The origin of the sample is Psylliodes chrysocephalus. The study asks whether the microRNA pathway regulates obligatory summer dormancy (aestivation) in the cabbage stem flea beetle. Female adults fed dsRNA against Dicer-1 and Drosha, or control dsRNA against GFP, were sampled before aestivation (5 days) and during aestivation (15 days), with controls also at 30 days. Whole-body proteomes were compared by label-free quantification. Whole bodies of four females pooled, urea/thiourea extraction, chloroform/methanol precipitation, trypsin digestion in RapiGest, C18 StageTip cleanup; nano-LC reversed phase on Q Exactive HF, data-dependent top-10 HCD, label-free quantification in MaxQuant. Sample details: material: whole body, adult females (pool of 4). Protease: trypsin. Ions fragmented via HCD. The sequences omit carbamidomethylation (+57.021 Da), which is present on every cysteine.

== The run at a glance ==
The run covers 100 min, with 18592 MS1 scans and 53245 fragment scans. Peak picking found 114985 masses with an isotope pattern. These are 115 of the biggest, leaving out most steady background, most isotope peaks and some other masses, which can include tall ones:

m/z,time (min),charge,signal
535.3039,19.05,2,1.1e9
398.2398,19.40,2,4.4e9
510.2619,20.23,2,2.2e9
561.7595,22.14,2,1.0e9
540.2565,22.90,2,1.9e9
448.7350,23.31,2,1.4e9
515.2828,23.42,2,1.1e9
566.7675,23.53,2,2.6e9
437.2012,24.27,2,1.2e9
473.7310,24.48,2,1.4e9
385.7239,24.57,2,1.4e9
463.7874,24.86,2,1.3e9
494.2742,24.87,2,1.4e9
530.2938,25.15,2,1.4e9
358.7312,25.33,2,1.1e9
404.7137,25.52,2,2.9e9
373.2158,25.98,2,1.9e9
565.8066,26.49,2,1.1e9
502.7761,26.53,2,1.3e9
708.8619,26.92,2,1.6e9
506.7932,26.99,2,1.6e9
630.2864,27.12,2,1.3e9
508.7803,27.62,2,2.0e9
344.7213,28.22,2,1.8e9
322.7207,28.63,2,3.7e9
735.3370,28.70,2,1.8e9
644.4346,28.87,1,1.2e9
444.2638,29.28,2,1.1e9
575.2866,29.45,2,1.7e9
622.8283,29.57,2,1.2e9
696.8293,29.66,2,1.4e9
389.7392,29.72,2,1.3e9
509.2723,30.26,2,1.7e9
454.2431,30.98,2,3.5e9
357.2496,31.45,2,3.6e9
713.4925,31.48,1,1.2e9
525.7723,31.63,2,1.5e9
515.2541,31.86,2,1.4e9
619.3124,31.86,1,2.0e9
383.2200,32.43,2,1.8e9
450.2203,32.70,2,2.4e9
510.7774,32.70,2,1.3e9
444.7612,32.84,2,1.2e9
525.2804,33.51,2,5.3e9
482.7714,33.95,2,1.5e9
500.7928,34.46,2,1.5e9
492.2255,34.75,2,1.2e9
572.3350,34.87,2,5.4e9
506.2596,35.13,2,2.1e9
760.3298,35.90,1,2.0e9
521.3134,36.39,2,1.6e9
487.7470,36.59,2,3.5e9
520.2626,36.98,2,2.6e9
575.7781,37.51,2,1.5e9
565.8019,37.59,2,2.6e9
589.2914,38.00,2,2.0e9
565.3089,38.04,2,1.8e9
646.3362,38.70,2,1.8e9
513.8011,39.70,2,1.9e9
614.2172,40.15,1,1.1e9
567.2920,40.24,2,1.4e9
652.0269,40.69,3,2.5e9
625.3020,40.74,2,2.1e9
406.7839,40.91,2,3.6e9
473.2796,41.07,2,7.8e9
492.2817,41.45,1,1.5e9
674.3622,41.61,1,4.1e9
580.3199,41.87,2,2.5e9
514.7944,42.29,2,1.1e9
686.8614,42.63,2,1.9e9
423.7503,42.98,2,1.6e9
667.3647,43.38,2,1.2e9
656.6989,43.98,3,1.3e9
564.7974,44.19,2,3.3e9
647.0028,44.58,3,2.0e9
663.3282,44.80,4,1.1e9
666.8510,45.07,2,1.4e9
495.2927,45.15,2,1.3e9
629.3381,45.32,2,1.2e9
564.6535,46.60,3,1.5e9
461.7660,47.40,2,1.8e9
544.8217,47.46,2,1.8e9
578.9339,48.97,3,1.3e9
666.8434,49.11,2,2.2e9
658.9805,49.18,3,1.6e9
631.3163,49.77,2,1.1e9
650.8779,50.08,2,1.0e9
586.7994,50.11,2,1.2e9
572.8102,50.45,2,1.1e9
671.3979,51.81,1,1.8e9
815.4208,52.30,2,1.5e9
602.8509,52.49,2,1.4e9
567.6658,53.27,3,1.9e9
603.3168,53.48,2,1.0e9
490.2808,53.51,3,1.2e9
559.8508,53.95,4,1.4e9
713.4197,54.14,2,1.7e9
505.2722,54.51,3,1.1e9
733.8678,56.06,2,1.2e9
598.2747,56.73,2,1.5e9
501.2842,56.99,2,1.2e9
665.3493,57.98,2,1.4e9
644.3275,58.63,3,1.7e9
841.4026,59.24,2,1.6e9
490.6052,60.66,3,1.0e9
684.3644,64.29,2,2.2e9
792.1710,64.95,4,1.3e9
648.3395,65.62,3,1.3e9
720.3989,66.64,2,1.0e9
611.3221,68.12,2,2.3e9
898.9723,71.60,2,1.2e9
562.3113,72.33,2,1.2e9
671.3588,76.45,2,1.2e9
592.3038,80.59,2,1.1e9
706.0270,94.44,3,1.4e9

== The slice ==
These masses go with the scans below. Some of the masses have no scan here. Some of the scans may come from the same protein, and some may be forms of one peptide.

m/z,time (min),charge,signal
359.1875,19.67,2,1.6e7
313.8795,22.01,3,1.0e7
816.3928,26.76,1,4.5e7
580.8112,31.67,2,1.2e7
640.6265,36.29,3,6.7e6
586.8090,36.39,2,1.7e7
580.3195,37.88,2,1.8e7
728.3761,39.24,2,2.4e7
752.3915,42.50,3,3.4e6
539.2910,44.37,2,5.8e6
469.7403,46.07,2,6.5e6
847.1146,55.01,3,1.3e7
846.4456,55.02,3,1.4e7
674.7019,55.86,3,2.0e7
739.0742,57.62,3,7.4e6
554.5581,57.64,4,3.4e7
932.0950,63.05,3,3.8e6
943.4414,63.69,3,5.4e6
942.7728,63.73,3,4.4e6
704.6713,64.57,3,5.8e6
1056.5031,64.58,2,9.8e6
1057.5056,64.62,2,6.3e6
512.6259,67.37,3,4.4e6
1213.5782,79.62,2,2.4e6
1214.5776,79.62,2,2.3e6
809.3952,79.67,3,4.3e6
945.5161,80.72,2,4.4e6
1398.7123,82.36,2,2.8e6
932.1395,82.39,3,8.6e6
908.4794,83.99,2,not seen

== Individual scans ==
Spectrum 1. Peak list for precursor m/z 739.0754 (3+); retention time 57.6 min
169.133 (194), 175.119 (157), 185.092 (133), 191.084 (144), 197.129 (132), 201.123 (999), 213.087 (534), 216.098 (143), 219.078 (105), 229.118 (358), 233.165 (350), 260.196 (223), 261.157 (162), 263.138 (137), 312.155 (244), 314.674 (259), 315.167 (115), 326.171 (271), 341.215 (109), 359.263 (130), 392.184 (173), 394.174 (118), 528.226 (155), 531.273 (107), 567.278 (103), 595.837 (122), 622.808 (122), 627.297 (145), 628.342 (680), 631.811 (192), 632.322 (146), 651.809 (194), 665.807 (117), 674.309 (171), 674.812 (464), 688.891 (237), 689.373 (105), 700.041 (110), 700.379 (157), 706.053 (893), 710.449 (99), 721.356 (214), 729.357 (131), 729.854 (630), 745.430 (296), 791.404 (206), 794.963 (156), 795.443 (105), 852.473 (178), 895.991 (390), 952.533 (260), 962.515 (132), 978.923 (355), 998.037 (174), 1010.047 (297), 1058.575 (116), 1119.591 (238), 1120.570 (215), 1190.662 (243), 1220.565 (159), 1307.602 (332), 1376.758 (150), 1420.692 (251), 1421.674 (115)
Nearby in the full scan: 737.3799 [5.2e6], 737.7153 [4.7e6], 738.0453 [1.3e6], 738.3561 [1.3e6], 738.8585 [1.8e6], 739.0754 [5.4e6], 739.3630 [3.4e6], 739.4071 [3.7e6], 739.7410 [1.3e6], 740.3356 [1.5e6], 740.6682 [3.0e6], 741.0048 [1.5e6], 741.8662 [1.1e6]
Explained peaks: 260.196 is y2, 359.263 is y3, 710.449 is y6, 1190.662 is y11, 595.837 is y11++, 1376.758 is y13, 688.891 is y13++, 745.430 is y14++, 794.963 is y15++, 852.473 is y16++, 895.991 is y17++, 952.533 is y18++, 1010.047 is y19++, 1058.575 is y20++, 706.053 is y20+++, 197.129 is b2, 312.155 is b3, 627.297 is b6, 169.133 is a2, 216.098 is internal ASG, 315.167 is internal VASG, 326.171 is internal PDL, 528.226 is internal PDLSD
Assignment: VPDLSDVISVASGQHHTIVLK
Chance of being right: 99%

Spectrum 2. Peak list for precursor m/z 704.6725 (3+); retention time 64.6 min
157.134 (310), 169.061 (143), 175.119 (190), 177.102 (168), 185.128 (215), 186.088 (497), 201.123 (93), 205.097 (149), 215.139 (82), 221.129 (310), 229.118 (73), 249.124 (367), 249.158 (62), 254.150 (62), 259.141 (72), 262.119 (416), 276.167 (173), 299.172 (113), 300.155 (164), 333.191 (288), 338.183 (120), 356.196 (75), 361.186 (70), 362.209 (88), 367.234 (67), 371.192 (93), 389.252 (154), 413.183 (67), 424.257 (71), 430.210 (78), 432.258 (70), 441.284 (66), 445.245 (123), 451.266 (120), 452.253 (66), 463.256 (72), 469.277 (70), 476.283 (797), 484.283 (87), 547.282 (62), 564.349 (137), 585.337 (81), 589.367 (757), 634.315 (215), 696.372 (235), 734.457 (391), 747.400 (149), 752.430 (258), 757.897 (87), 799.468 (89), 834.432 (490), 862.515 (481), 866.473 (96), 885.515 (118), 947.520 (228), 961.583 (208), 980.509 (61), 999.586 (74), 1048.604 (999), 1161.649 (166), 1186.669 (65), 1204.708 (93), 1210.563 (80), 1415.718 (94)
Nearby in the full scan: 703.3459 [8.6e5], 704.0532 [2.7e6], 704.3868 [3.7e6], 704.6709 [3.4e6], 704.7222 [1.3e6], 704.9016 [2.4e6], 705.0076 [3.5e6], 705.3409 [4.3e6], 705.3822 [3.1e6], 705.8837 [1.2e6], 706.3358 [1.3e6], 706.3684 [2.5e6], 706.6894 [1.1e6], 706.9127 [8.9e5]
Explained peaks: 175.119 is y1, 276.167 is y2, 389.252 is y3, 476.283 is y4, 589.367 is y5, 752.430 is y6, 866.473 is y7, 980.509 is y8, 1210.563 is y10, 186.088 is b2, 299.172 is b3, 356.196 is b4, 469.277 is b5, 259.141 is y2-NH3, 169.061 is b2-NH3, 338.183 is b4-H2O, 451.266 is b5-H2O, 452.253 is b5-NH3, 441.284 is a5
Assignment: GQLGLGDNFDDNNYLSITR
Chance of being right: 99%
Likely interfering peptide: ALADLIVNDGESLTLTTHVK [z=3] - 185.128 is b2, 371.192 is b4, 585.337 is y5, 799.468 is y7, 999.586 is y9

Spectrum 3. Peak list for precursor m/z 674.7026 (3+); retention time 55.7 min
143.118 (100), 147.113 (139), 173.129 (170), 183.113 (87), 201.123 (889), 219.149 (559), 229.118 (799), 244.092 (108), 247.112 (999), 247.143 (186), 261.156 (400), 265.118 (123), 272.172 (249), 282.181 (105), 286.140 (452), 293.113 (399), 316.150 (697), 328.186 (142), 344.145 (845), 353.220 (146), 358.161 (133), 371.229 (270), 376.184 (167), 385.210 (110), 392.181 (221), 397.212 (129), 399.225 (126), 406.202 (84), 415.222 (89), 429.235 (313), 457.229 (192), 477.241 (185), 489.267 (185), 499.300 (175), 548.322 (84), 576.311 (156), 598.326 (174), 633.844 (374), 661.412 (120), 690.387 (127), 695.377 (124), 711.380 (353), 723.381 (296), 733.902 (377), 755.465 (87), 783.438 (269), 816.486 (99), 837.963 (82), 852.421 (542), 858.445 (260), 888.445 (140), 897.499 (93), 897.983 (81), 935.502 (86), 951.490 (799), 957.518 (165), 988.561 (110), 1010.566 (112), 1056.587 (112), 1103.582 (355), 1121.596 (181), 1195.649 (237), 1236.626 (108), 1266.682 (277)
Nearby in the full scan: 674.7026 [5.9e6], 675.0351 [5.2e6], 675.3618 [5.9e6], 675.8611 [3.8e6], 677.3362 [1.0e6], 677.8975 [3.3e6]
Explained peaks: 147.113 is y1, 261.156 is y2, 376.184 is y3, 489.267 is y4, 816.486 is y7, 1010.566 is y9, 1195.649 is y12, 598.326 is y12++, 1266.682 is y13, 633.844 is y13++, 690.387 is y14++, 733.902 is y15++, 783.438 is y16++, 897.499 is y18++, 229.118 is b2, 344.145 is b3, 457.229 is b4, 1121.596 is y11-NH3, 201.123 is a2, 316.150 is a3, 429.235 is a4, 328.186 is internal DIV, 358.161 is internal EDI, 371.229 is internal VSIA, 415.222 is internal DIVS
Assignment: VEDIVSIAGGAGHTLILDNK
Chance of being right: 99%
Likely interfering peptide: IDGIVEFVASGSR [z=2] - 286.140 is b3, 399.225 is b4, 406.202 is y4, 477.241 is y5, 576.311 is y6, 723.381 is y7, 852.421 is y8, 951.490 is y9, 1236.626 is y12

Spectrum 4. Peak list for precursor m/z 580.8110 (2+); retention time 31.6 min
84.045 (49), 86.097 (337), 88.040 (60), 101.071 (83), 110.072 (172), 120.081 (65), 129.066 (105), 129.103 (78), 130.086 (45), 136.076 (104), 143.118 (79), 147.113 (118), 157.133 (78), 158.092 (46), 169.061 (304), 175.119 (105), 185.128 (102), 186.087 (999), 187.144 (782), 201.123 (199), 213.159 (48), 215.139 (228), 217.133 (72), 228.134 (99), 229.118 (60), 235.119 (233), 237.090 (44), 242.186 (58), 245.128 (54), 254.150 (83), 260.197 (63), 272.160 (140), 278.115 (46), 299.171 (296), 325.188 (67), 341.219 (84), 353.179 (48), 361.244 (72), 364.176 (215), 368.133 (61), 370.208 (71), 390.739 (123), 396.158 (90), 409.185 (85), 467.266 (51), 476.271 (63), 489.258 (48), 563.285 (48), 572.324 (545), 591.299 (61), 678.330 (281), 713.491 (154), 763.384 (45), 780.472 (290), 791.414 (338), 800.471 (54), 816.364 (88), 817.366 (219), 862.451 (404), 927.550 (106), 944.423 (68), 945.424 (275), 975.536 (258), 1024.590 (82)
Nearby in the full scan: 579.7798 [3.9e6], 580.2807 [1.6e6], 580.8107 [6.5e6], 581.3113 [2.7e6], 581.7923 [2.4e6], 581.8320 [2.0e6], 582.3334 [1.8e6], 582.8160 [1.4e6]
Explained peaks: 147.113 is y1, 260.197 is y2, 361.244 is y3, 476.271 is y4, 591.299 is y5, 678.330 is y6, 791.414 is y7, 862.451 is y8, 975.536 is y9, 186.087 is b2, 299.171 is b3, 370.208 is b4, 129.103 is y1-H2O, 130.086 is y1-NH3, 242.186 is y2-H2O, 169.061 is b2-NH3, 353.179 is b4-NH3, 158.092 is a2, 84.045 is imm(Q-NH3), 86.097 is imm(L/I), 88.040 is imm(D), 101.071 is imm(Q)
Assignment: GQLALSDDTLK
Chance of being right: 99%
Likely interfering peptide: TIGAPDDWAGR [z=2] - 175.119 is y1, 215.139 is b2, 272.160 is b3, 489.258 is y4, 816.364 is y7, 944.423 is y9

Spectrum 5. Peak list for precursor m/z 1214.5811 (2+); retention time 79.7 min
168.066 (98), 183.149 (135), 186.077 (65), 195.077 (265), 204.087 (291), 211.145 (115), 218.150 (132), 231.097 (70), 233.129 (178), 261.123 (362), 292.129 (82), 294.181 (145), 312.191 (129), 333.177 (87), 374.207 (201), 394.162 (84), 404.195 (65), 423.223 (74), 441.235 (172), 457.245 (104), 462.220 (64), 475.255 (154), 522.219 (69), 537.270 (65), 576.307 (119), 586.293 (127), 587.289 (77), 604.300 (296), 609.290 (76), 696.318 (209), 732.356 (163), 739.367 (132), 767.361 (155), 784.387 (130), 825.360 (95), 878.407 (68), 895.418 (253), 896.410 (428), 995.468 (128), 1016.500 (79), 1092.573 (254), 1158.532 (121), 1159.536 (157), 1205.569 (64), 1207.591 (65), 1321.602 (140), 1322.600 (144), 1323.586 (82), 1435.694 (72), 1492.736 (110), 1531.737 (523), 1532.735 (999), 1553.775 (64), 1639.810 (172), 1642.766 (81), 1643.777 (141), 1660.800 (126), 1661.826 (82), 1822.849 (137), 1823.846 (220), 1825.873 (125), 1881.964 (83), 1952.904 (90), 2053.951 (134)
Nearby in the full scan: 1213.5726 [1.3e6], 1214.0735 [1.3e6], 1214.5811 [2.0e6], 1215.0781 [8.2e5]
Explained peaks: 218.150 is y2, 333.177 is y3, 462.220 is y4, 609.290 is y5, 696.318 is y6, 825.360 is y7, 896.410 is y8, 995.468 is y9, 1158.532 is y10, 1321.602 is y11, 1531.737 is y13, 1822.849 is y15, 261.123 is b2, 374.207 is b3, 475.255 is b4, 604.300 is b5, 767.361 is b6, 895.418 is b7, 1642.766 is y14-NH3, 457.245 is b4-H2O, 586.293 is b5-H2O, 233.129 is a2, 576.307 is a5, 739.367 is a6, 183.149 is internal PI-CO, 211.145 is internal PI, 231.097 is internal TE, 292.129 is internal YQ, 294.181 is internal PIT-H2O, 312.191 is internal PIT, 394.162 is internal TEY, 441.235 is internal PITE, 522.219 is internal TEYQ, 537.270 is internal PIYY, 732.356 is internal PITEYQ, 1159.536 is y10 isotope, 1322.600 is y11 isotope, 1532.735 is y13 isotope, 1643.777 is y14-NH3 isotope, 1823.846 is y15 isotope
Assignment: YPITEYQPIYYVAESFEDAK picked at isotope +2
Chance of being right: 99%

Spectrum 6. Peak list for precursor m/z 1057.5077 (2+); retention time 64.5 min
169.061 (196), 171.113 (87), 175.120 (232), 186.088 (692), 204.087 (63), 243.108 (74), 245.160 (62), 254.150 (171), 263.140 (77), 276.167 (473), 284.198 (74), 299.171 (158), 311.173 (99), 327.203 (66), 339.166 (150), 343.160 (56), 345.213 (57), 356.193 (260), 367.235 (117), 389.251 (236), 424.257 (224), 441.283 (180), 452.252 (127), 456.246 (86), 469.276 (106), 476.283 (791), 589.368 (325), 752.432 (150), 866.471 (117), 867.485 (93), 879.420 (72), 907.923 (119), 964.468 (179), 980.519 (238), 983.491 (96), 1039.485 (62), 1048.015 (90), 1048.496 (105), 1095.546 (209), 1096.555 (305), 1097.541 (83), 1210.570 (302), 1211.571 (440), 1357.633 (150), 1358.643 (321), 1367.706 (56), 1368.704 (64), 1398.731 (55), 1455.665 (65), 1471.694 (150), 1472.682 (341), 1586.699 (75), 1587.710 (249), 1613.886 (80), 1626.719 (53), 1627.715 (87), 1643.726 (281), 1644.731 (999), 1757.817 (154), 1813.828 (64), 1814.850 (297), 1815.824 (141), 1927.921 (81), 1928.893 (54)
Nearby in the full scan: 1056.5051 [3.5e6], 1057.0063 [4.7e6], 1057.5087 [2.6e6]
Explained peaks: 175.120 is y1, 276.167 is y2, 389.251 is y3, 476.283 is y4, 589.368 is y5, 752.432 is y6, 866.471 is y7, 980.519 is y8, 1095.546 is y9, 1210.570 is y10, 1357.633 is y11, 1471.694 is y12, 1586.699 is y13, 1643.726 is y14, 1813.828 is y16, 186.088 is b2, 299.171 is b3, 356.193 is b4, 469.276 is b5, 1626.719 is y14-NH3, 169.061 is b2-NH3, 339.166 is b4-NH3, 452.252 is b5-NH3, 441.283 is a5, 171.113 is internal LG, 284.198 is internal LGL, 343.160 is internal GLGD, 1096.555 is y9 isotope, 1211.571 is y10 isotope, 1358.643 is y11 isotope, 1587.710 is y13 isotope, 1627.715 is y14-NH3 isotope, 1644.731 is y14 isotope
Assignment: GQLGLGDNFDDNNYLSITR picked at isotope +2
Chance of being right: 98%

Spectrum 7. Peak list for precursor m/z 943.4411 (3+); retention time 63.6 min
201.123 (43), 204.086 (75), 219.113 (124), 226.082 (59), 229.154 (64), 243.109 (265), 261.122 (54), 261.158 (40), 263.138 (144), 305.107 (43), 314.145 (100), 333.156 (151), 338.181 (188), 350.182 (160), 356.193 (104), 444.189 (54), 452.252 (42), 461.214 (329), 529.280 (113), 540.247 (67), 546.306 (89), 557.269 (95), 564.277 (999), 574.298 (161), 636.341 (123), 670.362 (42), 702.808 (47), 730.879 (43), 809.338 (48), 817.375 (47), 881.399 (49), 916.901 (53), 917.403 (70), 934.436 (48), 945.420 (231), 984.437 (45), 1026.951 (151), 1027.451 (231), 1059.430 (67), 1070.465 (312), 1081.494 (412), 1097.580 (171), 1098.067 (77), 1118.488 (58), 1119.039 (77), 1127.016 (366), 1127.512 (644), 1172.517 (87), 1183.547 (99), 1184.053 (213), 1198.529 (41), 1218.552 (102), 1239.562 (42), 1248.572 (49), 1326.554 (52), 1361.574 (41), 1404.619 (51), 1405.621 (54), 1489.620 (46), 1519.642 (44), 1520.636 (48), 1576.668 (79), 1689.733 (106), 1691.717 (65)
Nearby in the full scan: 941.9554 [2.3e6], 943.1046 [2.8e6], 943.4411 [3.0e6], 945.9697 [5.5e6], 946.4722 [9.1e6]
Explained peaks: 338.181 is y2, 564.277 is y4, 984.437 is y8, 1081.494 is y9, 1218.552 is y10, 1404.619 is y12, 702.808 is y12++, 1519.642 is y13, 916.901 is y16++, 945.420 is y17++, 1026.951 is y18++, 1070.465 is y19++, 1127.016 is y20++, 1183.547 is y21++, 219.113 is b2, 333.156 is b3, 461.214 is b4, 574.298 is b5, 1118.488 is y20-NH3++, 444.189 is b4-NH3, 557.269 is b5-NH3, 670.362 is b6-NH3, 546.306 is a5, 201.123 is internal LS, 243.109 is internal NQ, 314.145 is internal ANQ, 356.193 is internal NQI, 917.403 is y16++ isotope, 1027.451 is y18++ isotope, 1127.512 is y20++ isotope, 1184.053 is y21++ isotope, 1405.621 is y12 isotope, 1520.636 is y13 isotope
Assignment: FANQILSYGAELDADHPGFTDPEYR picked at isotope +2
Chance of being right: 99%

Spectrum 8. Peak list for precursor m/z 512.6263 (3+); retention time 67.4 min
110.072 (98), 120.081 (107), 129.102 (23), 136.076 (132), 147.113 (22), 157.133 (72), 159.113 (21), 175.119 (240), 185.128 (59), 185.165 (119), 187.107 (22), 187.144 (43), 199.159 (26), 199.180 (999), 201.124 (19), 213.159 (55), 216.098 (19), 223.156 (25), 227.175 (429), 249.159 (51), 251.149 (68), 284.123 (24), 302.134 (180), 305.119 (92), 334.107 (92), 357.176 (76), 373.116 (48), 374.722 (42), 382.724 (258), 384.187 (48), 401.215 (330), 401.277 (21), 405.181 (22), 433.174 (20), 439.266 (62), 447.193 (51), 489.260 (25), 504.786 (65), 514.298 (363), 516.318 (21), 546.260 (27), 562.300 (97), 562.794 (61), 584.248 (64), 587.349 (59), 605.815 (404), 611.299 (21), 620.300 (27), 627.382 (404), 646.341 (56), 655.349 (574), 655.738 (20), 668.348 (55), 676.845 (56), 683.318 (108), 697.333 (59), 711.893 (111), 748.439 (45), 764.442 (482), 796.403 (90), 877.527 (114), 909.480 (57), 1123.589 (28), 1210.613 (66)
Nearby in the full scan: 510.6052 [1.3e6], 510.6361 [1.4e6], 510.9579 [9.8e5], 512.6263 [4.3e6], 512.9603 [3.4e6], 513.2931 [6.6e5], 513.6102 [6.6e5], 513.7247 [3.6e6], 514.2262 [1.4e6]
Explained peaks: 175.119 is y1, 401.215 is y3, 514.298 is y4, 627.382 is y5, 764.442 is y6, 382.724 is y6++, 877.527 is y7, 439.266 is y7++, 504.786 is y8++, 1123.589 is y9, 562.300 is y9++, 1210.613 is y10, 605.815 is y10++, 655.349 is y11++, 711.893 is y12++, 227.175 is b2, 909.480 is b8, 384.187 is y3-NH3, 646.341 is y11-H2O++, 199.180 is a2, 159.113 is internal VS-CO, 185.165 is internal LV-CO, 187.107 is internal VS, 213.159 is internal LV, 223.156 is internal LH-CO, 251.149 is internal LH, 284.123 is internal VSD-H2O, 302.134 is internal VSD, 334.107 is internal SDM, 433.174 is internal VSDM, 447.193 is internal SDML, 110.072 is imm(H)
Assignment: LLVSDMLHILPER
Chance of being right: 99%

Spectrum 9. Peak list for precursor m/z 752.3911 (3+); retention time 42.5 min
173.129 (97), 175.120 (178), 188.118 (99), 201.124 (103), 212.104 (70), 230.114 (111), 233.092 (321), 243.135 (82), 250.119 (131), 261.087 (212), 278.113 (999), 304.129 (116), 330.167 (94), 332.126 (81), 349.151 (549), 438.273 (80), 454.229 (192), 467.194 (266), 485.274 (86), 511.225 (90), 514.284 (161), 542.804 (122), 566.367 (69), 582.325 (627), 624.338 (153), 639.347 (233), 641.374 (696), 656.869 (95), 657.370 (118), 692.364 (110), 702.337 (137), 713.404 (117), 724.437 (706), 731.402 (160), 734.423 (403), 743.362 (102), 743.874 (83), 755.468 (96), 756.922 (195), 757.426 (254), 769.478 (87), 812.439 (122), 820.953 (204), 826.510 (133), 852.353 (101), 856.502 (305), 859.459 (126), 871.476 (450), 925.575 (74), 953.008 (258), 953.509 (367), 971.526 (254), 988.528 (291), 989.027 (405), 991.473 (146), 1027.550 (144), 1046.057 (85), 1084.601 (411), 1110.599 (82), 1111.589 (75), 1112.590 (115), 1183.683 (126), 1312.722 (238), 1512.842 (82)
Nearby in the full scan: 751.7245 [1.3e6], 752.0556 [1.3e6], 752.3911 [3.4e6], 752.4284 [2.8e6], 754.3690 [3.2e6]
Explained peaks: 175.120 is y1, 641.374 is y5, 856.502 is y7, 971.526 is y8, 1084.601 is y9, 542.804 is y9++, 1183.683 is y10, 1312.722 is y11, 656.869 is y11++, 713.404 is y12++, 1512.842 is y13, 756.922 is y13++, 820.953 is y14++, 871.476 is y15++, 953.008 is y16++, 988.528 is y17++, 278.113 is b2, 349.151 is b3, 953.509 is y8-H2O, 812.439 is y14-NH3++, 261.087 is b2-NH3, 332.126 is b3-NH3, 250.119 is a2, 173.129 is internal SI-CO, 201.124 is internal SI, 212.104 is internal TQ-H2O, 230.114 is internal TQ, 243.135 is internal IE, 330.167 is internal SIE, 657.370 is y11++ isotope, 757.426 is y13++ isotope, 989.027 is y17++ isotope
Assignment: YNAYTQSIEVLDSKPQIQR picked at isotope +2
Chance of being right: 99%

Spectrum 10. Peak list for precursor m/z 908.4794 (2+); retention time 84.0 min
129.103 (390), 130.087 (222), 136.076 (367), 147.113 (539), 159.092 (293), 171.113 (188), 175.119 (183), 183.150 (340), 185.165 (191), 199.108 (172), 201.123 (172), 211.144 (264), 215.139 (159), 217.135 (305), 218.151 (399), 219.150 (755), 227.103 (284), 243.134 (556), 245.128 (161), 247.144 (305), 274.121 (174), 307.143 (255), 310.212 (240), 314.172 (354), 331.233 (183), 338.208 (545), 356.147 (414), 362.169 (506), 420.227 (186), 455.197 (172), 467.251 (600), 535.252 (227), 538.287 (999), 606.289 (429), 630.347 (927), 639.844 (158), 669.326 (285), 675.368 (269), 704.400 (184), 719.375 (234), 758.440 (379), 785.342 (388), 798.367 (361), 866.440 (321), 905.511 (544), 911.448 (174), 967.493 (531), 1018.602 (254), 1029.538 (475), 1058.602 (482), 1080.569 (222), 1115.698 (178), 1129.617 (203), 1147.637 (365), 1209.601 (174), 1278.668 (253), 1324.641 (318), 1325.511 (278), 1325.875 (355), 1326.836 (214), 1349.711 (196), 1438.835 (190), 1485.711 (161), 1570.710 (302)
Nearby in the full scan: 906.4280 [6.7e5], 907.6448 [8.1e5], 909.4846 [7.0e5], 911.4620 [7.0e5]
Explained peaks: 147.113 is y1, 218.151 is y2, 331.233 is y3, 630.347 is y6, 758.440 is y7, 905.511 is y8, 1018.602 is y9, 1147.637 is y10, 1278.668 is y11, 639.844 is y11++, 1349.711 is y12, 675.368 is y12++, 338.208 is b3, 467.251 is b4, 538.287 is b5, 669.326 is b6, 798.367 is b7, 911.448 is b8, 1485.711 is b13, 129.103 is y1-H2O, 130.087 is y1-NH3, 201.123 is y2-NH3, 1129.617 is y10-H2O, 310.212 is a3, 215.139 is internal LE-CO, 243.134 is internal LE, 314.172 is internal LEA
Assignment: (pyro)-QLLEAMELFKPSDIAK
Chance of being right: 99%
Likely interfering peptide: VFDMDELTFIADLCK [z=2] - 247.144 is b2, 307.143 is y2, 362.169 is b3, 420.227 is y3, 535.252 is y4, 606.289 is y5, 719.375 is y6, 866.440 is y7, 967.493 is y8, 1324.641 is y11, 1570.710 is y13

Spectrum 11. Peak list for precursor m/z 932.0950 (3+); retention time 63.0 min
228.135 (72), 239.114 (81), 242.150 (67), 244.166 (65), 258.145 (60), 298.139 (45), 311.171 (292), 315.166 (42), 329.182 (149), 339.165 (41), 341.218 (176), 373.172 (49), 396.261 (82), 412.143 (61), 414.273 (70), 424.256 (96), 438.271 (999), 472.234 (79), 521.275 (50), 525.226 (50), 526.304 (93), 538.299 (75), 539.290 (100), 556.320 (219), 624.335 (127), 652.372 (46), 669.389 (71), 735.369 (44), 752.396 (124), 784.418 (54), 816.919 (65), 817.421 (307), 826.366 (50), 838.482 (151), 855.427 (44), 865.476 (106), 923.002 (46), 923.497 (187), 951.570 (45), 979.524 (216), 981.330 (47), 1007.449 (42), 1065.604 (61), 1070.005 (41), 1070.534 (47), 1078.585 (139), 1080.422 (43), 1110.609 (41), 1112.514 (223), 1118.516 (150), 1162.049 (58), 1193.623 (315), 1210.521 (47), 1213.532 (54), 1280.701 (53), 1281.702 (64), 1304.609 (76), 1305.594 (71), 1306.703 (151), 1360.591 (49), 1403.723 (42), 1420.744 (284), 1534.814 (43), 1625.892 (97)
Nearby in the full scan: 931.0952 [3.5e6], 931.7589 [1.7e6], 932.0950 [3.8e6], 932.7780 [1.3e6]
Explained peaks: 526.304 is y4, 838.482 is y8, 951.570 is y9, 1065.604 is y10, 1280.701 is y12, 981.330 is b8, 1080.422 is b9, 1281.702 is y12 isotope
Assignment: SPDNCEFMVECAASQNLGAAIHELK picked at isotope +3
Chance of being right: 90%

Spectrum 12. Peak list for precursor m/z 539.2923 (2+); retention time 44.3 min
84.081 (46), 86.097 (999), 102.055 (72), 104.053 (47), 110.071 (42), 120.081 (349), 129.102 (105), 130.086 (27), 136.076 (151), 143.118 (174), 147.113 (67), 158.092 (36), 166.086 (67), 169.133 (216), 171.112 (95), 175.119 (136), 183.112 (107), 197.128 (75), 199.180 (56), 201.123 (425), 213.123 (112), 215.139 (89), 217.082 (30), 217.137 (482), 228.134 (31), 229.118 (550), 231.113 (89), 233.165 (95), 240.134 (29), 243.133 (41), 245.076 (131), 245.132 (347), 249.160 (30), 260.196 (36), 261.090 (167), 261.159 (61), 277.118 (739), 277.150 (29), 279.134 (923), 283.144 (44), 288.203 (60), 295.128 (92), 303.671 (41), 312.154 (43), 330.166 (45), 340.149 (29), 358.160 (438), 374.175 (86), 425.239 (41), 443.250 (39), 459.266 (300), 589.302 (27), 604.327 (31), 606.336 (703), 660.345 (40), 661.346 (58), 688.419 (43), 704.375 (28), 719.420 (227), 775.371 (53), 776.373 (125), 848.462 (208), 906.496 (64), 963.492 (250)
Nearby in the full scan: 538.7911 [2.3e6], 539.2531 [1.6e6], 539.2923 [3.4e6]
Explained peaks: 175.119 is y1, 288.203 is y2, 459.266 is y4, 606.336 is y5, 303.671 is y5++, 719.420 is y6, 848.462 is y7, 963.492 is y8, 229.118 is b2, 358.160 is b3, 158.092 is y1-NH3, 340.149 is b3-H2O, 201.123 is a2, 330.166 is a3, 215.139 is internal EI-CO, 217.082 is internal DE-CO, 228.134 is internal NI, 233.165 is internal IF-CO, 243.133 is internal EI, 245.076 is internal DE, 261.159 is internal IF, 86.097 is imm(L/I), 102.055 is imm(E), 120.081 is imm(F)
Assignment: IDEIFGNIR picked at isotope +1
Chance of being right: 99%

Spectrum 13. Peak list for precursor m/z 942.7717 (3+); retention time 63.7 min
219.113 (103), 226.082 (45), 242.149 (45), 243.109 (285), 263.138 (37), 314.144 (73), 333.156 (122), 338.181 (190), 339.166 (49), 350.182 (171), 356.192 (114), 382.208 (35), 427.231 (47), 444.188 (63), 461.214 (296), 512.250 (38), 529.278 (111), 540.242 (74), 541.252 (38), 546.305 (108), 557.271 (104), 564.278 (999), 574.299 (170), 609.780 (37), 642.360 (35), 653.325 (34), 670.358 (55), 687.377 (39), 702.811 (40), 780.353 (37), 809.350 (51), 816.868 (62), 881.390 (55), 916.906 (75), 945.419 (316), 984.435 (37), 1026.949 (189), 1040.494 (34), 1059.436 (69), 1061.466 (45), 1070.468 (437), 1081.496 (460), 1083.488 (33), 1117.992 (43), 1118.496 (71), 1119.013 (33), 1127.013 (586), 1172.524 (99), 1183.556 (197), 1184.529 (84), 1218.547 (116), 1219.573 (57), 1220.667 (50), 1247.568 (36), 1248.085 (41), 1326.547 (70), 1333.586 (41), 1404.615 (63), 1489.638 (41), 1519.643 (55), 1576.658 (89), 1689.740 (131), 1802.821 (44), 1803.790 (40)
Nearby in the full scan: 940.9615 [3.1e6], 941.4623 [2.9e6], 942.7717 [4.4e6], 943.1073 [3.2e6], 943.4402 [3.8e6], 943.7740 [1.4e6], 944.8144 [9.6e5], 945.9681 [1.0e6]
Explained peaks: 338.181 is y2, 564.278 is y4, 780.353 is y6, 984.435 is y8, 1081.496 is y9, 541.252 is y9++, 1218.547 is y10, 609.780 is y10++, 1333.586 is y11, 1404.615 is y12, 702.811 is y12++, 1519.643 is y13, 816.868 is y14++, 881.390 is y15++, 916.906 is y16++, 945.419 is y17++, 1026.949 is y18++, 1070.468 is y19++, 1127.013 is y20++, 1183.556 is y21++, 1247.568 is y22++, 219.113 is b2, 333.156 is b3, 461.214 is b4, 574.299 is b5, 687.377 is b6, 1061.466 is y19-H2O++, 1118.496 is y20-NH3++, 444.188 is b4-NH3, 557.271 is b5-NH3, 670.358 is b6-NH3, 546.305 is a5, 242.149 is internal QI, 243.109 is internal NQ, 314.144 is internal ANQ, 356.192 is internal NQI, 427.231 is internal ANQI
Assignment: FANQILSYGAELDADHPGFTDPEYR
Chance of being right: 99%

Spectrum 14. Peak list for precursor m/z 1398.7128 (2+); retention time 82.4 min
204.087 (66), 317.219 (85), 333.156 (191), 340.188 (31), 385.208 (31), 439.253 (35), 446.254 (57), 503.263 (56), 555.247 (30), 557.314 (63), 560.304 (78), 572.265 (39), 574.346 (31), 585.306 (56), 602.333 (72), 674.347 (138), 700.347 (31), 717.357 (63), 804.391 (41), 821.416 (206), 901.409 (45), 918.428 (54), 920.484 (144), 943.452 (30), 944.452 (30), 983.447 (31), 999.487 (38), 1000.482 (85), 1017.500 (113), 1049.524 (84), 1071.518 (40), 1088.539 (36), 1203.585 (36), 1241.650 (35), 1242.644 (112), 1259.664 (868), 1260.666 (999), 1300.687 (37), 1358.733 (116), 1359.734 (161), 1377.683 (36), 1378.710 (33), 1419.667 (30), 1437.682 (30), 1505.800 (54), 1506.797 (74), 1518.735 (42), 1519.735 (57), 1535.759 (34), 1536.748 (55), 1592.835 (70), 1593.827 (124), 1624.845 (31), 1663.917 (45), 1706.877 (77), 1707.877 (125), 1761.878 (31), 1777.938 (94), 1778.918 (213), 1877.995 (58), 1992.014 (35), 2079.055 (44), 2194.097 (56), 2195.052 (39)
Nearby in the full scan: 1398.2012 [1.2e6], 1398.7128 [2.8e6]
Explained peaks: 317.219 is y3, 560.304 is y5, 674.347 is y6, 821.416 is y7, 920.484 is y8, 1049.524 is y9, 1259.664 is y11, 1358.733 is y12, 1505.800 is y13, 1592.835 is y14, 1707.877 is y15, 1778.918 is y16, 1992.014 is y18, 2079.055 is y19, 333.156 is b3, 503.263 is b5, 602.333 is b6, 717.357 is b7, 804.391 is b8, 918.428 is b9, 1017.500 is b10, 1088.539 is b11, 1437.682 is b14, 1536.748 is b15, 1241.650 is y11-H2O, 1242.644 is y11-NH3, 1761.878 is y16-NH3, 585.306 is b6-NH3, 901.409 is b9-NH3, 999.487 is b10-H2O, 1000.482 is b10-NH3, 1071.518 is b11-NH3, 1419.667 is b14-H2O, 1518.735 is b15-H2O, 340.188 is internal PLE, 385.208 is internal LGVD, 439.253 is internal VPLE, 1260.666 is y11 isotope, 1359.734 is y12 isotope, 1506.797 is y13 isotope, 1519.735 is b15-H2O isotope, 1593.827 is y14 isotope
Assignment: FGQLGVDSNVAN(deam)SFVPLEVFNNEGLK picked at isotope +1
Chance of being right: 90%

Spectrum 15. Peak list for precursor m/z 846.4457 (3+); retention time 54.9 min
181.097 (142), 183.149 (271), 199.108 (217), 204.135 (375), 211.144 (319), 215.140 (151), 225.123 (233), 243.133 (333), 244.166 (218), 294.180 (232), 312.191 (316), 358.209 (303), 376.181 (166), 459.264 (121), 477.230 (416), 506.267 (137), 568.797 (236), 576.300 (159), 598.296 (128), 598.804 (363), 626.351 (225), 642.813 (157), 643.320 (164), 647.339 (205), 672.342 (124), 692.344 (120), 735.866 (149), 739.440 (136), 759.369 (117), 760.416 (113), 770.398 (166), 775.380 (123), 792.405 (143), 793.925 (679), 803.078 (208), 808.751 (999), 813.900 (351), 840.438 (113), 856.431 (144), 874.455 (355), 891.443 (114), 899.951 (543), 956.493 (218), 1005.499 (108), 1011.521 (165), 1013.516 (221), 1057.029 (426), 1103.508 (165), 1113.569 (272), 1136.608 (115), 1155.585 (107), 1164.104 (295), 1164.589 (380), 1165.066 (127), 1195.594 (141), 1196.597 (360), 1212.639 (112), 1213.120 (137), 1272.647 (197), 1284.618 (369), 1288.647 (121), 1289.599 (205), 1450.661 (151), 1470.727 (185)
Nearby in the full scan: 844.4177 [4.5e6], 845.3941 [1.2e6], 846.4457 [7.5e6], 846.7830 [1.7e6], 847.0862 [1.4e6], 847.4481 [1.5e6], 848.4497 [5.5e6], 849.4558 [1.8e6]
Explained peaks: 204.135 is y2, 376.181 is y4, 477.230 is y5, 576.300 is y6, 647.339 is y7, 760.416 is y8, 874.455 is y9, 1011.521 is y10, 506.267 is y10++, 1284.618 is y13, 642.813 is y13++, 692.344 is y14++, 1470.727 is y15, 735.866 is y15++, 792.405 is y16++, 856.431 is y17++, 899.951 is y18++, 956.493 is y19++, 1013.516 is y20++, 1057.029 is y21++, 1113.569 is y22++, 1164.104 is y23++, 808.751 is y24+++, 211.144 is b2, 312.191 is b3, 626.351 is b6, 739.440 is b7, 891.443 is y18-NH3++, 1155.585 is y23-NH3++, 294.180 is b3-H2O, 183.149 is a2, 840.438 is parent-H2O+++, 181.097 is internal PT-H2O, 199.108 is internal PT, 215.140 is internal TL, 643.320 is y13++ isotope
Assignment: IPTLSNISQLSVGSEHNLAVTGDGK
Chance of being right: 99%

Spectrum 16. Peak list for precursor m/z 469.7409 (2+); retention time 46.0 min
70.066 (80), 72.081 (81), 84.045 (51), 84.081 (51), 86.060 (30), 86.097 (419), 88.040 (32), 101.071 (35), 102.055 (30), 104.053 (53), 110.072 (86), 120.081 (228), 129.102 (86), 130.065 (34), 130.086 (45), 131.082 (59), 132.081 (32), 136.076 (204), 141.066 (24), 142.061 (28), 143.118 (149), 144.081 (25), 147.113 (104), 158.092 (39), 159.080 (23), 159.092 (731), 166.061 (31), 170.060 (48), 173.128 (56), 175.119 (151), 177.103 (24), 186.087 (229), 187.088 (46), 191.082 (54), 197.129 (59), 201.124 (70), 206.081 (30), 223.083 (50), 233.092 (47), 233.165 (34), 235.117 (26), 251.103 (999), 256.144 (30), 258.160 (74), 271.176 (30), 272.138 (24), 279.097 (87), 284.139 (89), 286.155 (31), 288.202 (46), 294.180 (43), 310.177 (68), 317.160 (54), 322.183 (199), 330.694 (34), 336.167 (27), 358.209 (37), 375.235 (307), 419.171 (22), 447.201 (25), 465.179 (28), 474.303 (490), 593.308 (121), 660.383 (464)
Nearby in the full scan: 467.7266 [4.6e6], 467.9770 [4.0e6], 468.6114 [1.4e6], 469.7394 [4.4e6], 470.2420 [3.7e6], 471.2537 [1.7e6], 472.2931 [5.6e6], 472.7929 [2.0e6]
Explained peaks: 175.119 is y1, 288.202 is y2, 375.235 is y3, 474.303 is y4, 660.383 is y5, 330.694 is y5++, 279.097 is b2, 465.179 is b3, 158.092 is y1-NH3, 271.176 is y2-NH3, 358.209 is y3-NH3, 322.183 is y5-NH3++, 88.040 is a1, 251.103 is a2, 173.128 is internal SI-CO, 201.124 is internal SI, 258.160 is internal WV-CO, 286.155 is internal WV, 72.081 is imm(V), 86.097 is imm(L/I), 136.076 is imm(Y), 159.092 is imm(W)
Assignment: DYWVSIR
Chance of being right: 95%

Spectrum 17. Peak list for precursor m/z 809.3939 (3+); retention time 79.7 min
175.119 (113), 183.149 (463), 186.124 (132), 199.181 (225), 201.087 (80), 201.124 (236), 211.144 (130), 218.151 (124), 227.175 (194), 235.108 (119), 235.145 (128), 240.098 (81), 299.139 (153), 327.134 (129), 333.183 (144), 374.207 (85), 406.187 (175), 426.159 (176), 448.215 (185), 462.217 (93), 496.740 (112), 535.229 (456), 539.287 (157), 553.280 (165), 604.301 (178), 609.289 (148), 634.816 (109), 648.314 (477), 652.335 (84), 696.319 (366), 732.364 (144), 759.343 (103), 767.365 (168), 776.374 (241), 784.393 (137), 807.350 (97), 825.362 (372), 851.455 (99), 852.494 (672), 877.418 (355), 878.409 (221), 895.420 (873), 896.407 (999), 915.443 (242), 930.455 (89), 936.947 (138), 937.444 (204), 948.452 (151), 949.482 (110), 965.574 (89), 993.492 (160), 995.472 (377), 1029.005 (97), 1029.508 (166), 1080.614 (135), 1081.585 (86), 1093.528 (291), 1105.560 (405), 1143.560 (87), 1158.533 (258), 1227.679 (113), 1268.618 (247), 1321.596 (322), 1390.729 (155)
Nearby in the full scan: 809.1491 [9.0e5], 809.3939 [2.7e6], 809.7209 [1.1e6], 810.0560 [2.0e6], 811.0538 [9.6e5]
Explained peaks: 218.151 is y2, 333.183 is y3, 462.217 is y4, 609.289 is y5, 696.319 is y6, 825.362 is y7, 896.407 is y8, 995.472 is y9, 1158.533 is y10, 1321.596 is y11, 374.207 is b3, 604.301 is b5, 767.365 is b6, 895.420 is b7, 1105.560 is b9, 1268.618 is b10, 201.124 is y2-NH3, 807.350 is y7-H2O, 877.418 is b7-H2O, 878.409 is b7-NH3, 183.149 is internal PI-CO, 201.087 is internal AE, 211.144 is internal PI, 235.108 is internal SF, 299.139 is internal YY-CO, 327.134 is internal YY, 539.287 is internal IYYV
Assignment: YPITEYQPIYYVAESFEDAK
Chance of being right: 90%

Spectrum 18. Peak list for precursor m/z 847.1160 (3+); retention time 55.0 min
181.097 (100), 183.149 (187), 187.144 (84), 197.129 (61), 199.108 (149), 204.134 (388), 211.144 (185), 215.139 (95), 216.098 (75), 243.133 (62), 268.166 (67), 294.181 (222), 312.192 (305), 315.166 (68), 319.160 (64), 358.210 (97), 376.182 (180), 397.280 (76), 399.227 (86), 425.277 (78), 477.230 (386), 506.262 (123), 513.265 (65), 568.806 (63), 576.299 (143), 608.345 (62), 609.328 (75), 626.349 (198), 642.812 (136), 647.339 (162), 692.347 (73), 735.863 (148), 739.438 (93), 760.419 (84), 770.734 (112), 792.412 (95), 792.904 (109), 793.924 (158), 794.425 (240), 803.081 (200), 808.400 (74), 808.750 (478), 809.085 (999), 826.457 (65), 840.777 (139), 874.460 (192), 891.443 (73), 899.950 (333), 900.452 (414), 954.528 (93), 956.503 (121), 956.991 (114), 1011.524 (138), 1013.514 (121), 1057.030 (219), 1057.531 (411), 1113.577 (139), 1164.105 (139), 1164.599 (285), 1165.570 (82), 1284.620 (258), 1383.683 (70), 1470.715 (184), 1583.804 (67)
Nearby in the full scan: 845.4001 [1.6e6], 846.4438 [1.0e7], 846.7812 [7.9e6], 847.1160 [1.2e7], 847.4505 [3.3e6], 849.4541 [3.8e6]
Explained peaks: 204.134 is y2, 319.160 is y3, 376.182 is y4, 477.230 is y5, 576.299 is y6, 647.339 is y7, 760.419 is y8, 874.460 is y9, 1011.524 is y10, 506.262 is y10++, 1284.620 is y13, 642.812 is y13++, 1383.683 is y14, 692.347 is y14++, 1470.715 is y15, 735.863 is y15++, 1583.804 is y16, 792.412 is y16++, 899.950 is y18++, 956.503 is y19++, 1013.514 is y20++, 1057.030 is y21++, 1113.577 is y22++, 1164.105 is y23++, 808.750 is y24+++, 211.144 is b2, 312.192 is b3, 425.277 is b4, 626.349 is b6, 739.438 is b7, 826.457 is b8, 954.528 is b9, 315.166 is y7-H2O++, 891.443 is y18-NH3++, 294.181 is b3-H2O, 608.345 is b6-H2O, 609.328 is b6-NH3, 183.149 is a2, 397.280 is a4, 840.777 is parent-NH3+++, 181.097 is internal PT-H2O, 187.144 is internal TL-CO, 197.129 is internal TL-H2O, 199.108 is internal PT, 215.139 is internal TL, 216.098 is internal SQ, 399.227 is internal PTLS, 513.265 is internal PTLSN, 809.085 is y24+++ isotope, 900.452 is y18++ isotope, 1057.531 is y21++ isotope, 1164.599 is y23++ isotope
Assignment: IPTLSNISQLSVGSEHNLAVTGDGK picked at isotope +2
Chance of being right: 99%

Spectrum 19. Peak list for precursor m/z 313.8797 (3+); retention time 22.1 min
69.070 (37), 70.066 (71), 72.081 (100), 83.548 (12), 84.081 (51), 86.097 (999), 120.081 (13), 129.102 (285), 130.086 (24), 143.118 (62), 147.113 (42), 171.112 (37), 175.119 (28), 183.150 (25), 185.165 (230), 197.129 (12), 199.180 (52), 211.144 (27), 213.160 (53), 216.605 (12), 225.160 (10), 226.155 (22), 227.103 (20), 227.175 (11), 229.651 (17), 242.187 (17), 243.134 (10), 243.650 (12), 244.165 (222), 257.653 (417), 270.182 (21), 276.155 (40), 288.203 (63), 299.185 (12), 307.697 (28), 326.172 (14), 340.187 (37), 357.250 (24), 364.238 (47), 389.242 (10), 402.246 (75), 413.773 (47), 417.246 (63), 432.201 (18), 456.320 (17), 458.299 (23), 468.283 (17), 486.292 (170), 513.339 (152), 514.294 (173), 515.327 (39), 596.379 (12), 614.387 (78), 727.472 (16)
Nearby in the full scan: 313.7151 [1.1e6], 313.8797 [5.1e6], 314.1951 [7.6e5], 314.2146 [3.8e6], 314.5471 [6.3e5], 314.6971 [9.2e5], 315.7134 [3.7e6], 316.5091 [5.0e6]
Explained peaks: 147.113 is y1, 389.242 is y3, 486.292 is y4, 243.650 is y4++, 614.387 is y5, 307.697 is y5++, 727.472 is y6, 364.238 is y6++, 413.773 is y7++, 213.160 is b2, 129.102 is y1-H2O, 130.086 is y1-NH3, 242.187 is y2-H2O, 468.283 is y4-H2O, 596.379 is y5-H2O, 299.185 is y5-NH3++, 185.165 is a2, 226.155 is internal KP, 227.103 is internal PE, 243.134 is internal EL, 340.187 is internal PEL, 70.066 is imm(P), 72.081 is imm(V), 84.081 is imm(K-NH3), 86.097 is imm(L/I)
Assignment: IVIKPELK
Chance of being right: 40%
Competing matches: IVIPKELK - 35%
Two adjacent residues could be the other way round.

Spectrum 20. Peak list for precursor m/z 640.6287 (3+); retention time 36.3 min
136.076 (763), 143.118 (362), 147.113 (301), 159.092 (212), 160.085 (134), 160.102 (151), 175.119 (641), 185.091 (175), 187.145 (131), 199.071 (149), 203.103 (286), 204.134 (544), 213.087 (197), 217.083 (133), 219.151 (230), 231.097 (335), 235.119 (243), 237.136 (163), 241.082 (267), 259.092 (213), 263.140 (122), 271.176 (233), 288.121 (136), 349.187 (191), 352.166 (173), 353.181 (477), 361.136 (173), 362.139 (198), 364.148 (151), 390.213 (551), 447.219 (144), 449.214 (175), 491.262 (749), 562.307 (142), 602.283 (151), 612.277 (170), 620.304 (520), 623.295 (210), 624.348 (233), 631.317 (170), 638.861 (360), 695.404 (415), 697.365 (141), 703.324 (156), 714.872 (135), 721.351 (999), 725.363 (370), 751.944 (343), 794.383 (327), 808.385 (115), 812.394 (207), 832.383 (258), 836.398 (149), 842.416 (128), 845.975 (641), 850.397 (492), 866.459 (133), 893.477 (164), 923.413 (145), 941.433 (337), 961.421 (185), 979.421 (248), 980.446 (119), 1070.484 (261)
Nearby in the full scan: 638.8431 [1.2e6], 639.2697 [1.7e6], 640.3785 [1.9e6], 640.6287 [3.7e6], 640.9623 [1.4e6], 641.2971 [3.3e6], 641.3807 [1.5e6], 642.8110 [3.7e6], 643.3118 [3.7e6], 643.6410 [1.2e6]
Explained peaks: 147.113 is y1, 204.134 is y2, 390.213 is y3, 491.262 is y4, 620.304 is y5, 721.351 is y6, 850.397 is y7, 725.363 is b6, 812.394 is b7, 941.433 is b8, 1070.484 is b9, 832.383 is y7-H2O, 961.421 is y8-H2O, 794.383 is b7-H2O, 697.365 is a6, 199.071 is internal SE-H2O, 203.103 is internal ET-CO, 213.087 is internal ET-H2O, 217.083 is internal SE, 231.097 is internal ET, 235.119 is internal PH, 237.136 is internal HV, 241.082 is internal EE-H2O, 259.092 is internal EE, 449.214 is internal PHVD, 612.277 is internal PHVDY, 136.076 is imm(Y), 159.092 is imm(W)
Assignment: LPHVDYSEEETETWGK
Chance of being right: 99%

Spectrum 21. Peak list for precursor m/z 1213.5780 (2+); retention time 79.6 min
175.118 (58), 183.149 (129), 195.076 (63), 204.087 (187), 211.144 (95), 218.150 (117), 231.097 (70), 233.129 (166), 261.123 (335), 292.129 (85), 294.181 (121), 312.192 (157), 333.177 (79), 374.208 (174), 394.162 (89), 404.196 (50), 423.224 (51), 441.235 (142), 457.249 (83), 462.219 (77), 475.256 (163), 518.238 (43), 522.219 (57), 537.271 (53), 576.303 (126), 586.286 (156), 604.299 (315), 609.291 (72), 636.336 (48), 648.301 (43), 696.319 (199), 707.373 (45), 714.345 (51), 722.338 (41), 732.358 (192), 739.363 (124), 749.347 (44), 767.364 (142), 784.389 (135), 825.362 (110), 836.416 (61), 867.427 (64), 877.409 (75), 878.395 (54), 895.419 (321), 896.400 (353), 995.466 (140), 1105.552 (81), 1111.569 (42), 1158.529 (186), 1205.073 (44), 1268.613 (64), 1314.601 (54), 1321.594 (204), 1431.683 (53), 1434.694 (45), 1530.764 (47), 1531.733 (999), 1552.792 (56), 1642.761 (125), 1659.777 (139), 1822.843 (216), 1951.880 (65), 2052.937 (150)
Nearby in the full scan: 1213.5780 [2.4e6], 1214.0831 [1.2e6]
The same neutral mass as scan 17, in a different charge state and at about the same time. Recurring here: that scan's y4, y5, y6, y7, y8, y9, y10 and y11.
Explained peaks: 218.150 is y2, 333.177 is y3, 462.219 is y4, 609.291 is y5, 696.319 is y6, 825.362 is y7, 896.400 is y8, 995.466 is y9, 1158.529 is y10, 1321.594 is y11, 1434.694 is y12, 1531.733 is y13, 1659.777 is y14, 1822.843 is y15, 1951.880 is y16, 2052.937 is y17, 261.123 is b2, 374.208 is b3, 475.256 is b4, 604.299 is b5, 767.364 is b6, 895.419 is b7, 1105.552 is b9, 1268.613 is b10, 1431.683 is b11, 1530.764 is b12, 1642.761 is y14-NH3, 457.249 is b4-H2O, 586.286 is b5-H2O, 749.347 is b6-H2O, 877.409 is b7-H2O, 878.395 is b7-NH3, 233.129 is a2, 576.303 is a5, 739.363 is a6, 867.427 is a7, 1205.073 is parent-NH3++, 183.149 is internal PI-CO, 211.144 is internal PI, 231.097 is internal TE, 292.129 is internal YQ, 294.181 is internal PIT-H2O, 312.192 is internal PIT, 394.162 is internal TEY, 441.235 is internal PITE, 522.219 is internal TEYQ, 537.271 is internal PIYY, 636.336 is internal PIYYV, 707.373 is internal PIYYVA, 732.358 is internal PITEYQ
Assignment: YPITEYQPIYYVAESFEDAK
Chance of being right: 98%

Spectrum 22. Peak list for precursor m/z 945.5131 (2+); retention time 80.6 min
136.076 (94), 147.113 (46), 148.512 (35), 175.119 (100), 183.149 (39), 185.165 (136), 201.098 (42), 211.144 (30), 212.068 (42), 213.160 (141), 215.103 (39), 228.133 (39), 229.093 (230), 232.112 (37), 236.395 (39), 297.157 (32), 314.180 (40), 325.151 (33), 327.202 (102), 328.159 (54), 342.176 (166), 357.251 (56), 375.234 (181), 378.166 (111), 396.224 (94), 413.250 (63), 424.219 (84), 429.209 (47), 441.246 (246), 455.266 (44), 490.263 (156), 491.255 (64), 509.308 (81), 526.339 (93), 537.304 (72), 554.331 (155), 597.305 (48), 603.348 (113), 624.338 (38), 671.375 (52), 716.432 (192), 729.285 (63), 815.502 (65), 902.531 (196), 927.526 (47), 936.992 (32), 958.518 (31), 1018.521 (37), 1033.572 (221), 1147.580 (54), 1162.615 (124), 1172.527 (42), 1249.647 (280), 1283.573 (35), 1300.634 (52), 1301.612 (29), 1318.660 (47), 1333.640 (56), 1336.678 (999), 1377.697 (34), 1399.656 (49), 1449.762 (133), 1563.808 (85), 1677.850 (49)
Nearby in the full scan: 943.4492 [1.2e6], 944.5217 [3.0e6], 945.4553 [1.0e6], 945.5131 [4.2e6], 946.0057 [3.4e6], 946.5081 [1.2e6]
Explained peaks: 175.119 is y1, 375.234 is y3, 490.263 is y4, 603.348 is y5, 716.432 is y6, 815.502 is y7, 902.531 is y8, 1033.572 is y9, 1162.615 is y10, 1249.647 is y11, 1336.678 is y12, 1449.762 is y13, 1563.808 is y14, 1677.850 is y15, 213.160 is b2, 327.202 is b3, 441.246 is b4, 554.331 is b5, 1318.660 is y12-H2O, 424.219 is b4-NH3, 537.304 is b5-NH3, 624.338 is b6-NH3, 185.165 is a2, 413.250 is a4, 526.339 is a5, 936.992 is parent-NH3++, 201.098 is internal NN-CO, 228.133 is internal NI, 229.093 is internal NN, 328.159 is internal VNN, 342.176 is internal NNI, 429.209 is internal NNIS
Assignment: LVNNISSEMSVLIDSLR
Chance of being right: 90%

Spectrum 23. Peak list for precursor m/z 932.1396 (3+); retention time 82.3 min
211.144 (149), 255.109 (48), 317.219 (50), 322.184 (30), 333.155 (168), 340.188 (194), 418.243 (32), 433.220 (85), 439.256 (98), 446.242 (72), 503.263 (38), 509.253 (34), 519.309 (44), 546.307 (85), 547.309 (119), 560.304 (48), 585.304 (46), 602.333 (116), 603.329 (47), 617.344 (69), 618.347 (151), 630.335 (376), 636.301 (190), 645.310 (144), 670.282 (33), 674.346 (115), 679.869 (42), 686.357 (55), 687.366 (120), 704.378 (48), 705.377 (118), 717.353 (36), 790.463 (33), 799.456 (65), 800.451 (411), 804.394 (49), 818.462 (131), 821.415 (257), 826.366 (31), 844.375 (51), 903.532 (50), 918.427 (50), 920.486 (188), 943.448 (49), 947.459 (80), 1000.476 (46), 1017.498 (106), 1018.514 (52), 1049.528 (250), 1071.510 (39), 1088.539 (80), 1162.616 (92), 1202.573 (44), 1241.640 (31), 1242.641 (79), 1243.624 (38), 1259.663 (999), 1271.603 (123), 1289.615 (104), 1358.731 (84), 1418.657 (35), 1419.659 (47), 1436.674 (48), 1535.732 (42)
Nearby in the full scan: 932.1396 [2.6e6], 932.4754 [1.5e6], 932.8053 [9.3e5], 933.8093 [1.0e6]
Explained peaks: 317.219 is y3, 560.304 is y5, 674.346 is y6, 821.415 is y7, 920.486 is y8, 1049.528 is y9, 1162.616 is y10, 1259.663 is y11, 630.335 is y11++, 1358.731 is y12, 679.869 is y12++, 333.155 is b3, 446.242 is b4, 503.263 is b5, 602.333 is b6, 717.353 is b7, 804.394 is b8, 918.427 is b9, 1017.498 is b10, 1088.539 is b11, 1202.573 is b12, 1289.615 is b13, 1436.674 is b14, 1535.732 is b15, 1241.640 is y11-H2O, 1242.641 is y11-NH3, 585.304 is b6-NH3, 1000.476 is b10-NH3, 1071.510 is b11-NH3, 1271.603 is b13-H2O, 1418.657 is b14-H2O, 1419.659 is b14-NH3, 418.243 is a4, 211.144 is internal PL, 340.188 is internal PLE, 439.256 is internal VPLE
Assignment: FGQLGVDSNVANSFVPLEVFNNEGLK
Chance of being right: 99%

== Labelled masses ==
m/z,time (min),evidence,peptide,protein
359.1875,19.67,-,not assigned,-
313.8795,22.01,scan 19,IVIKPELK (only a guess),-
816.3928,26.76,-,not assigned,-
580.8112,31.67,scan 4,GQLALSDDTLK,RCC1-like domain-containing protein (A0A9P0DBI9)
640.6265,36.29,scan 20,LPHVDYSEEETETWGK,phenylalanine 4-monooxygenase (A0A9P0G8Q8)
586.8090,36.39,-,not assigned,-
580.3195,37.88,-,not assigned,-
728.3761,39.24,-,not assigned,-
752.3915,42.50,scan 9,YNAYTQSIEVLDSKPQIQR picked at isotope +2,phenylalanine 4-monooxygenase (A0A9P0G8Q8)
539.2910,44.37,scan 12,IDEIFGNIR picked at isotope +1,H/ACA ribonucleoprotein complex subunit (A0A9P0D7K2)
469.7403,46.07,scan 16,DYWVSIR,H/ACA ribonucleoprotein complex subunit (A0A9P0D7K2)
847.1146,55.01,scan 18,IPTLSNISQLSVGSEHNLAVTGDGK picked at isotope +2,RCC1-like domain-containing protein (A0A9P0DBI9)
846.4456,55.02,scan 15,IPTLSNISQLSVGSEHNLAVTGDGK,RCC1-like domain-containing protein (A0A9P0DBI9)
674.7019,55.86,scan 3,VEDIVSIAGGAGHTLILDNK,RCC1-like domain-containing protein (A0A9P0DBI9)
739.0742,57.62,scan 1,VPDLSDVISVASGQHHTIVLK,RCC1-like domain-containing protein (A0A9P0DBI9)
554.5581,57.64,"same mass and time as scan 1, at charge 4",VPDLSDVISVASGQHHTIVLK,RCC1-like domain-containing protein (A0A9P0DBI9)
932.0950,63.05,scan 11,SPDNCEFMVECAASQNLGAAIHELK picked at isotope +3,phenylalanine 4-monooxygenase (A0A9P0G8Q8)
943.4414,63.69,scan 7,FANQILSYGAELDADHPGFTDPEYR picked at isotope +2,phenylalanine 4-monooxygenase (A0A9P0G8Q8)
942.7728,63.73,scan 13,FANQILSYGAELDADHPGFTDPEYR,phenylalanine 4-monooxygenase (A0A9P0G8Q8)
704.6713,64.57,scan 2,GQLGLGDNFDDNNYLSITR,RCC1-like domain-containing protein (A0A9P0DBI9)
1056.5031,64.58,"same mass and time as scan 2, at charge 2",GQLGLGDNFDDNNYLSITR,RCC1-like domain-containing protein (A0A9P0DBI9)
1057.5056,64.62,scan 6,GQLGLGDNFDDNNYLSITR picked at isotope +2,RCC1-like domain-containing protein (A0A9P0DBI9)
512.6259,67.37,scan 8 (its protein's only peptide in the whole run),LLVSDMLHILPER,Ribosomal protein S6 kinase (A0A9P0G7B5) (rests on one peptide)
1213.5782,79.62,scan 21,YPITEYQPIYYVAESFEDAK,phenylalanine 4-monooxygenase (A0A9P0G8Q8)
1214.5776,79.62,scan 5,YPITEYQPIYYVAESFEDAK picked at isotope +2,phenylalanine 4-monooxygenase (A0A9P0G8Q8)
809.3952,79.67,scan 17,YPITEYQPIYYVAESFEDAK,phenylalanine 4-monooxygenase (A0A9P0G8Q8)
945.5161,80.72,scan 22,LVNNISSEMSVLIDSLR,phenylalanine 4-monooxygenase (A0A9P0G8Q8)
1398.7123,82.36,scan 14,FGQLGVDSNVAN(deam)SFVPLEVFNNEGLK picked at isotope +1,RCC1-like domain-containing protein (A0A9P0DBI9)
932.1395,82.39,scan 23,FGQLGVDSNVANSFVPLEVFNNEGLK,RCC1-like domain-containing protein (A0A9P0DBI9)
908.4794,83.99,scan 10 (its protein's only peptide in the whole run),(pyro)-QLLEAMELFKPSDIAK,Serine/threonine-protein phosphatase 4 regulatory subunit 1 (A0A9P0GE65) (rests on one peptide)

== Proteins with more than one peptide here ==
- Scans 1, 2, 3, 4, 6, 14, 15, 18 and 23: 6 peptides of RCC1-like domain-containing protein (PSYICH_LOCUS13160, A0A9P0DBI9). These scans cover residues 38-57, 69-79, 174-213, 226-251 and 293-317 of its 364 residues.
- Scans 5, 7, 9, 11, 13, 17, 20, 21 and 22: 6 peptides of phenylalanine 4-monooxygenase (PSYICH_LOCUS2991, A0A9P0G8Q8). These scans cover residues 85-109, 142-166, 185-200, 388-407 and 425-460 of its 462 residues.
- Scans 12 and 16: 2 peptides of H/ACA ribonucleoprotein complex subunit (PSYICH_LOCUS12787, A0A9P0D7K2). These scans cover residues 92-107 of its 233 residues.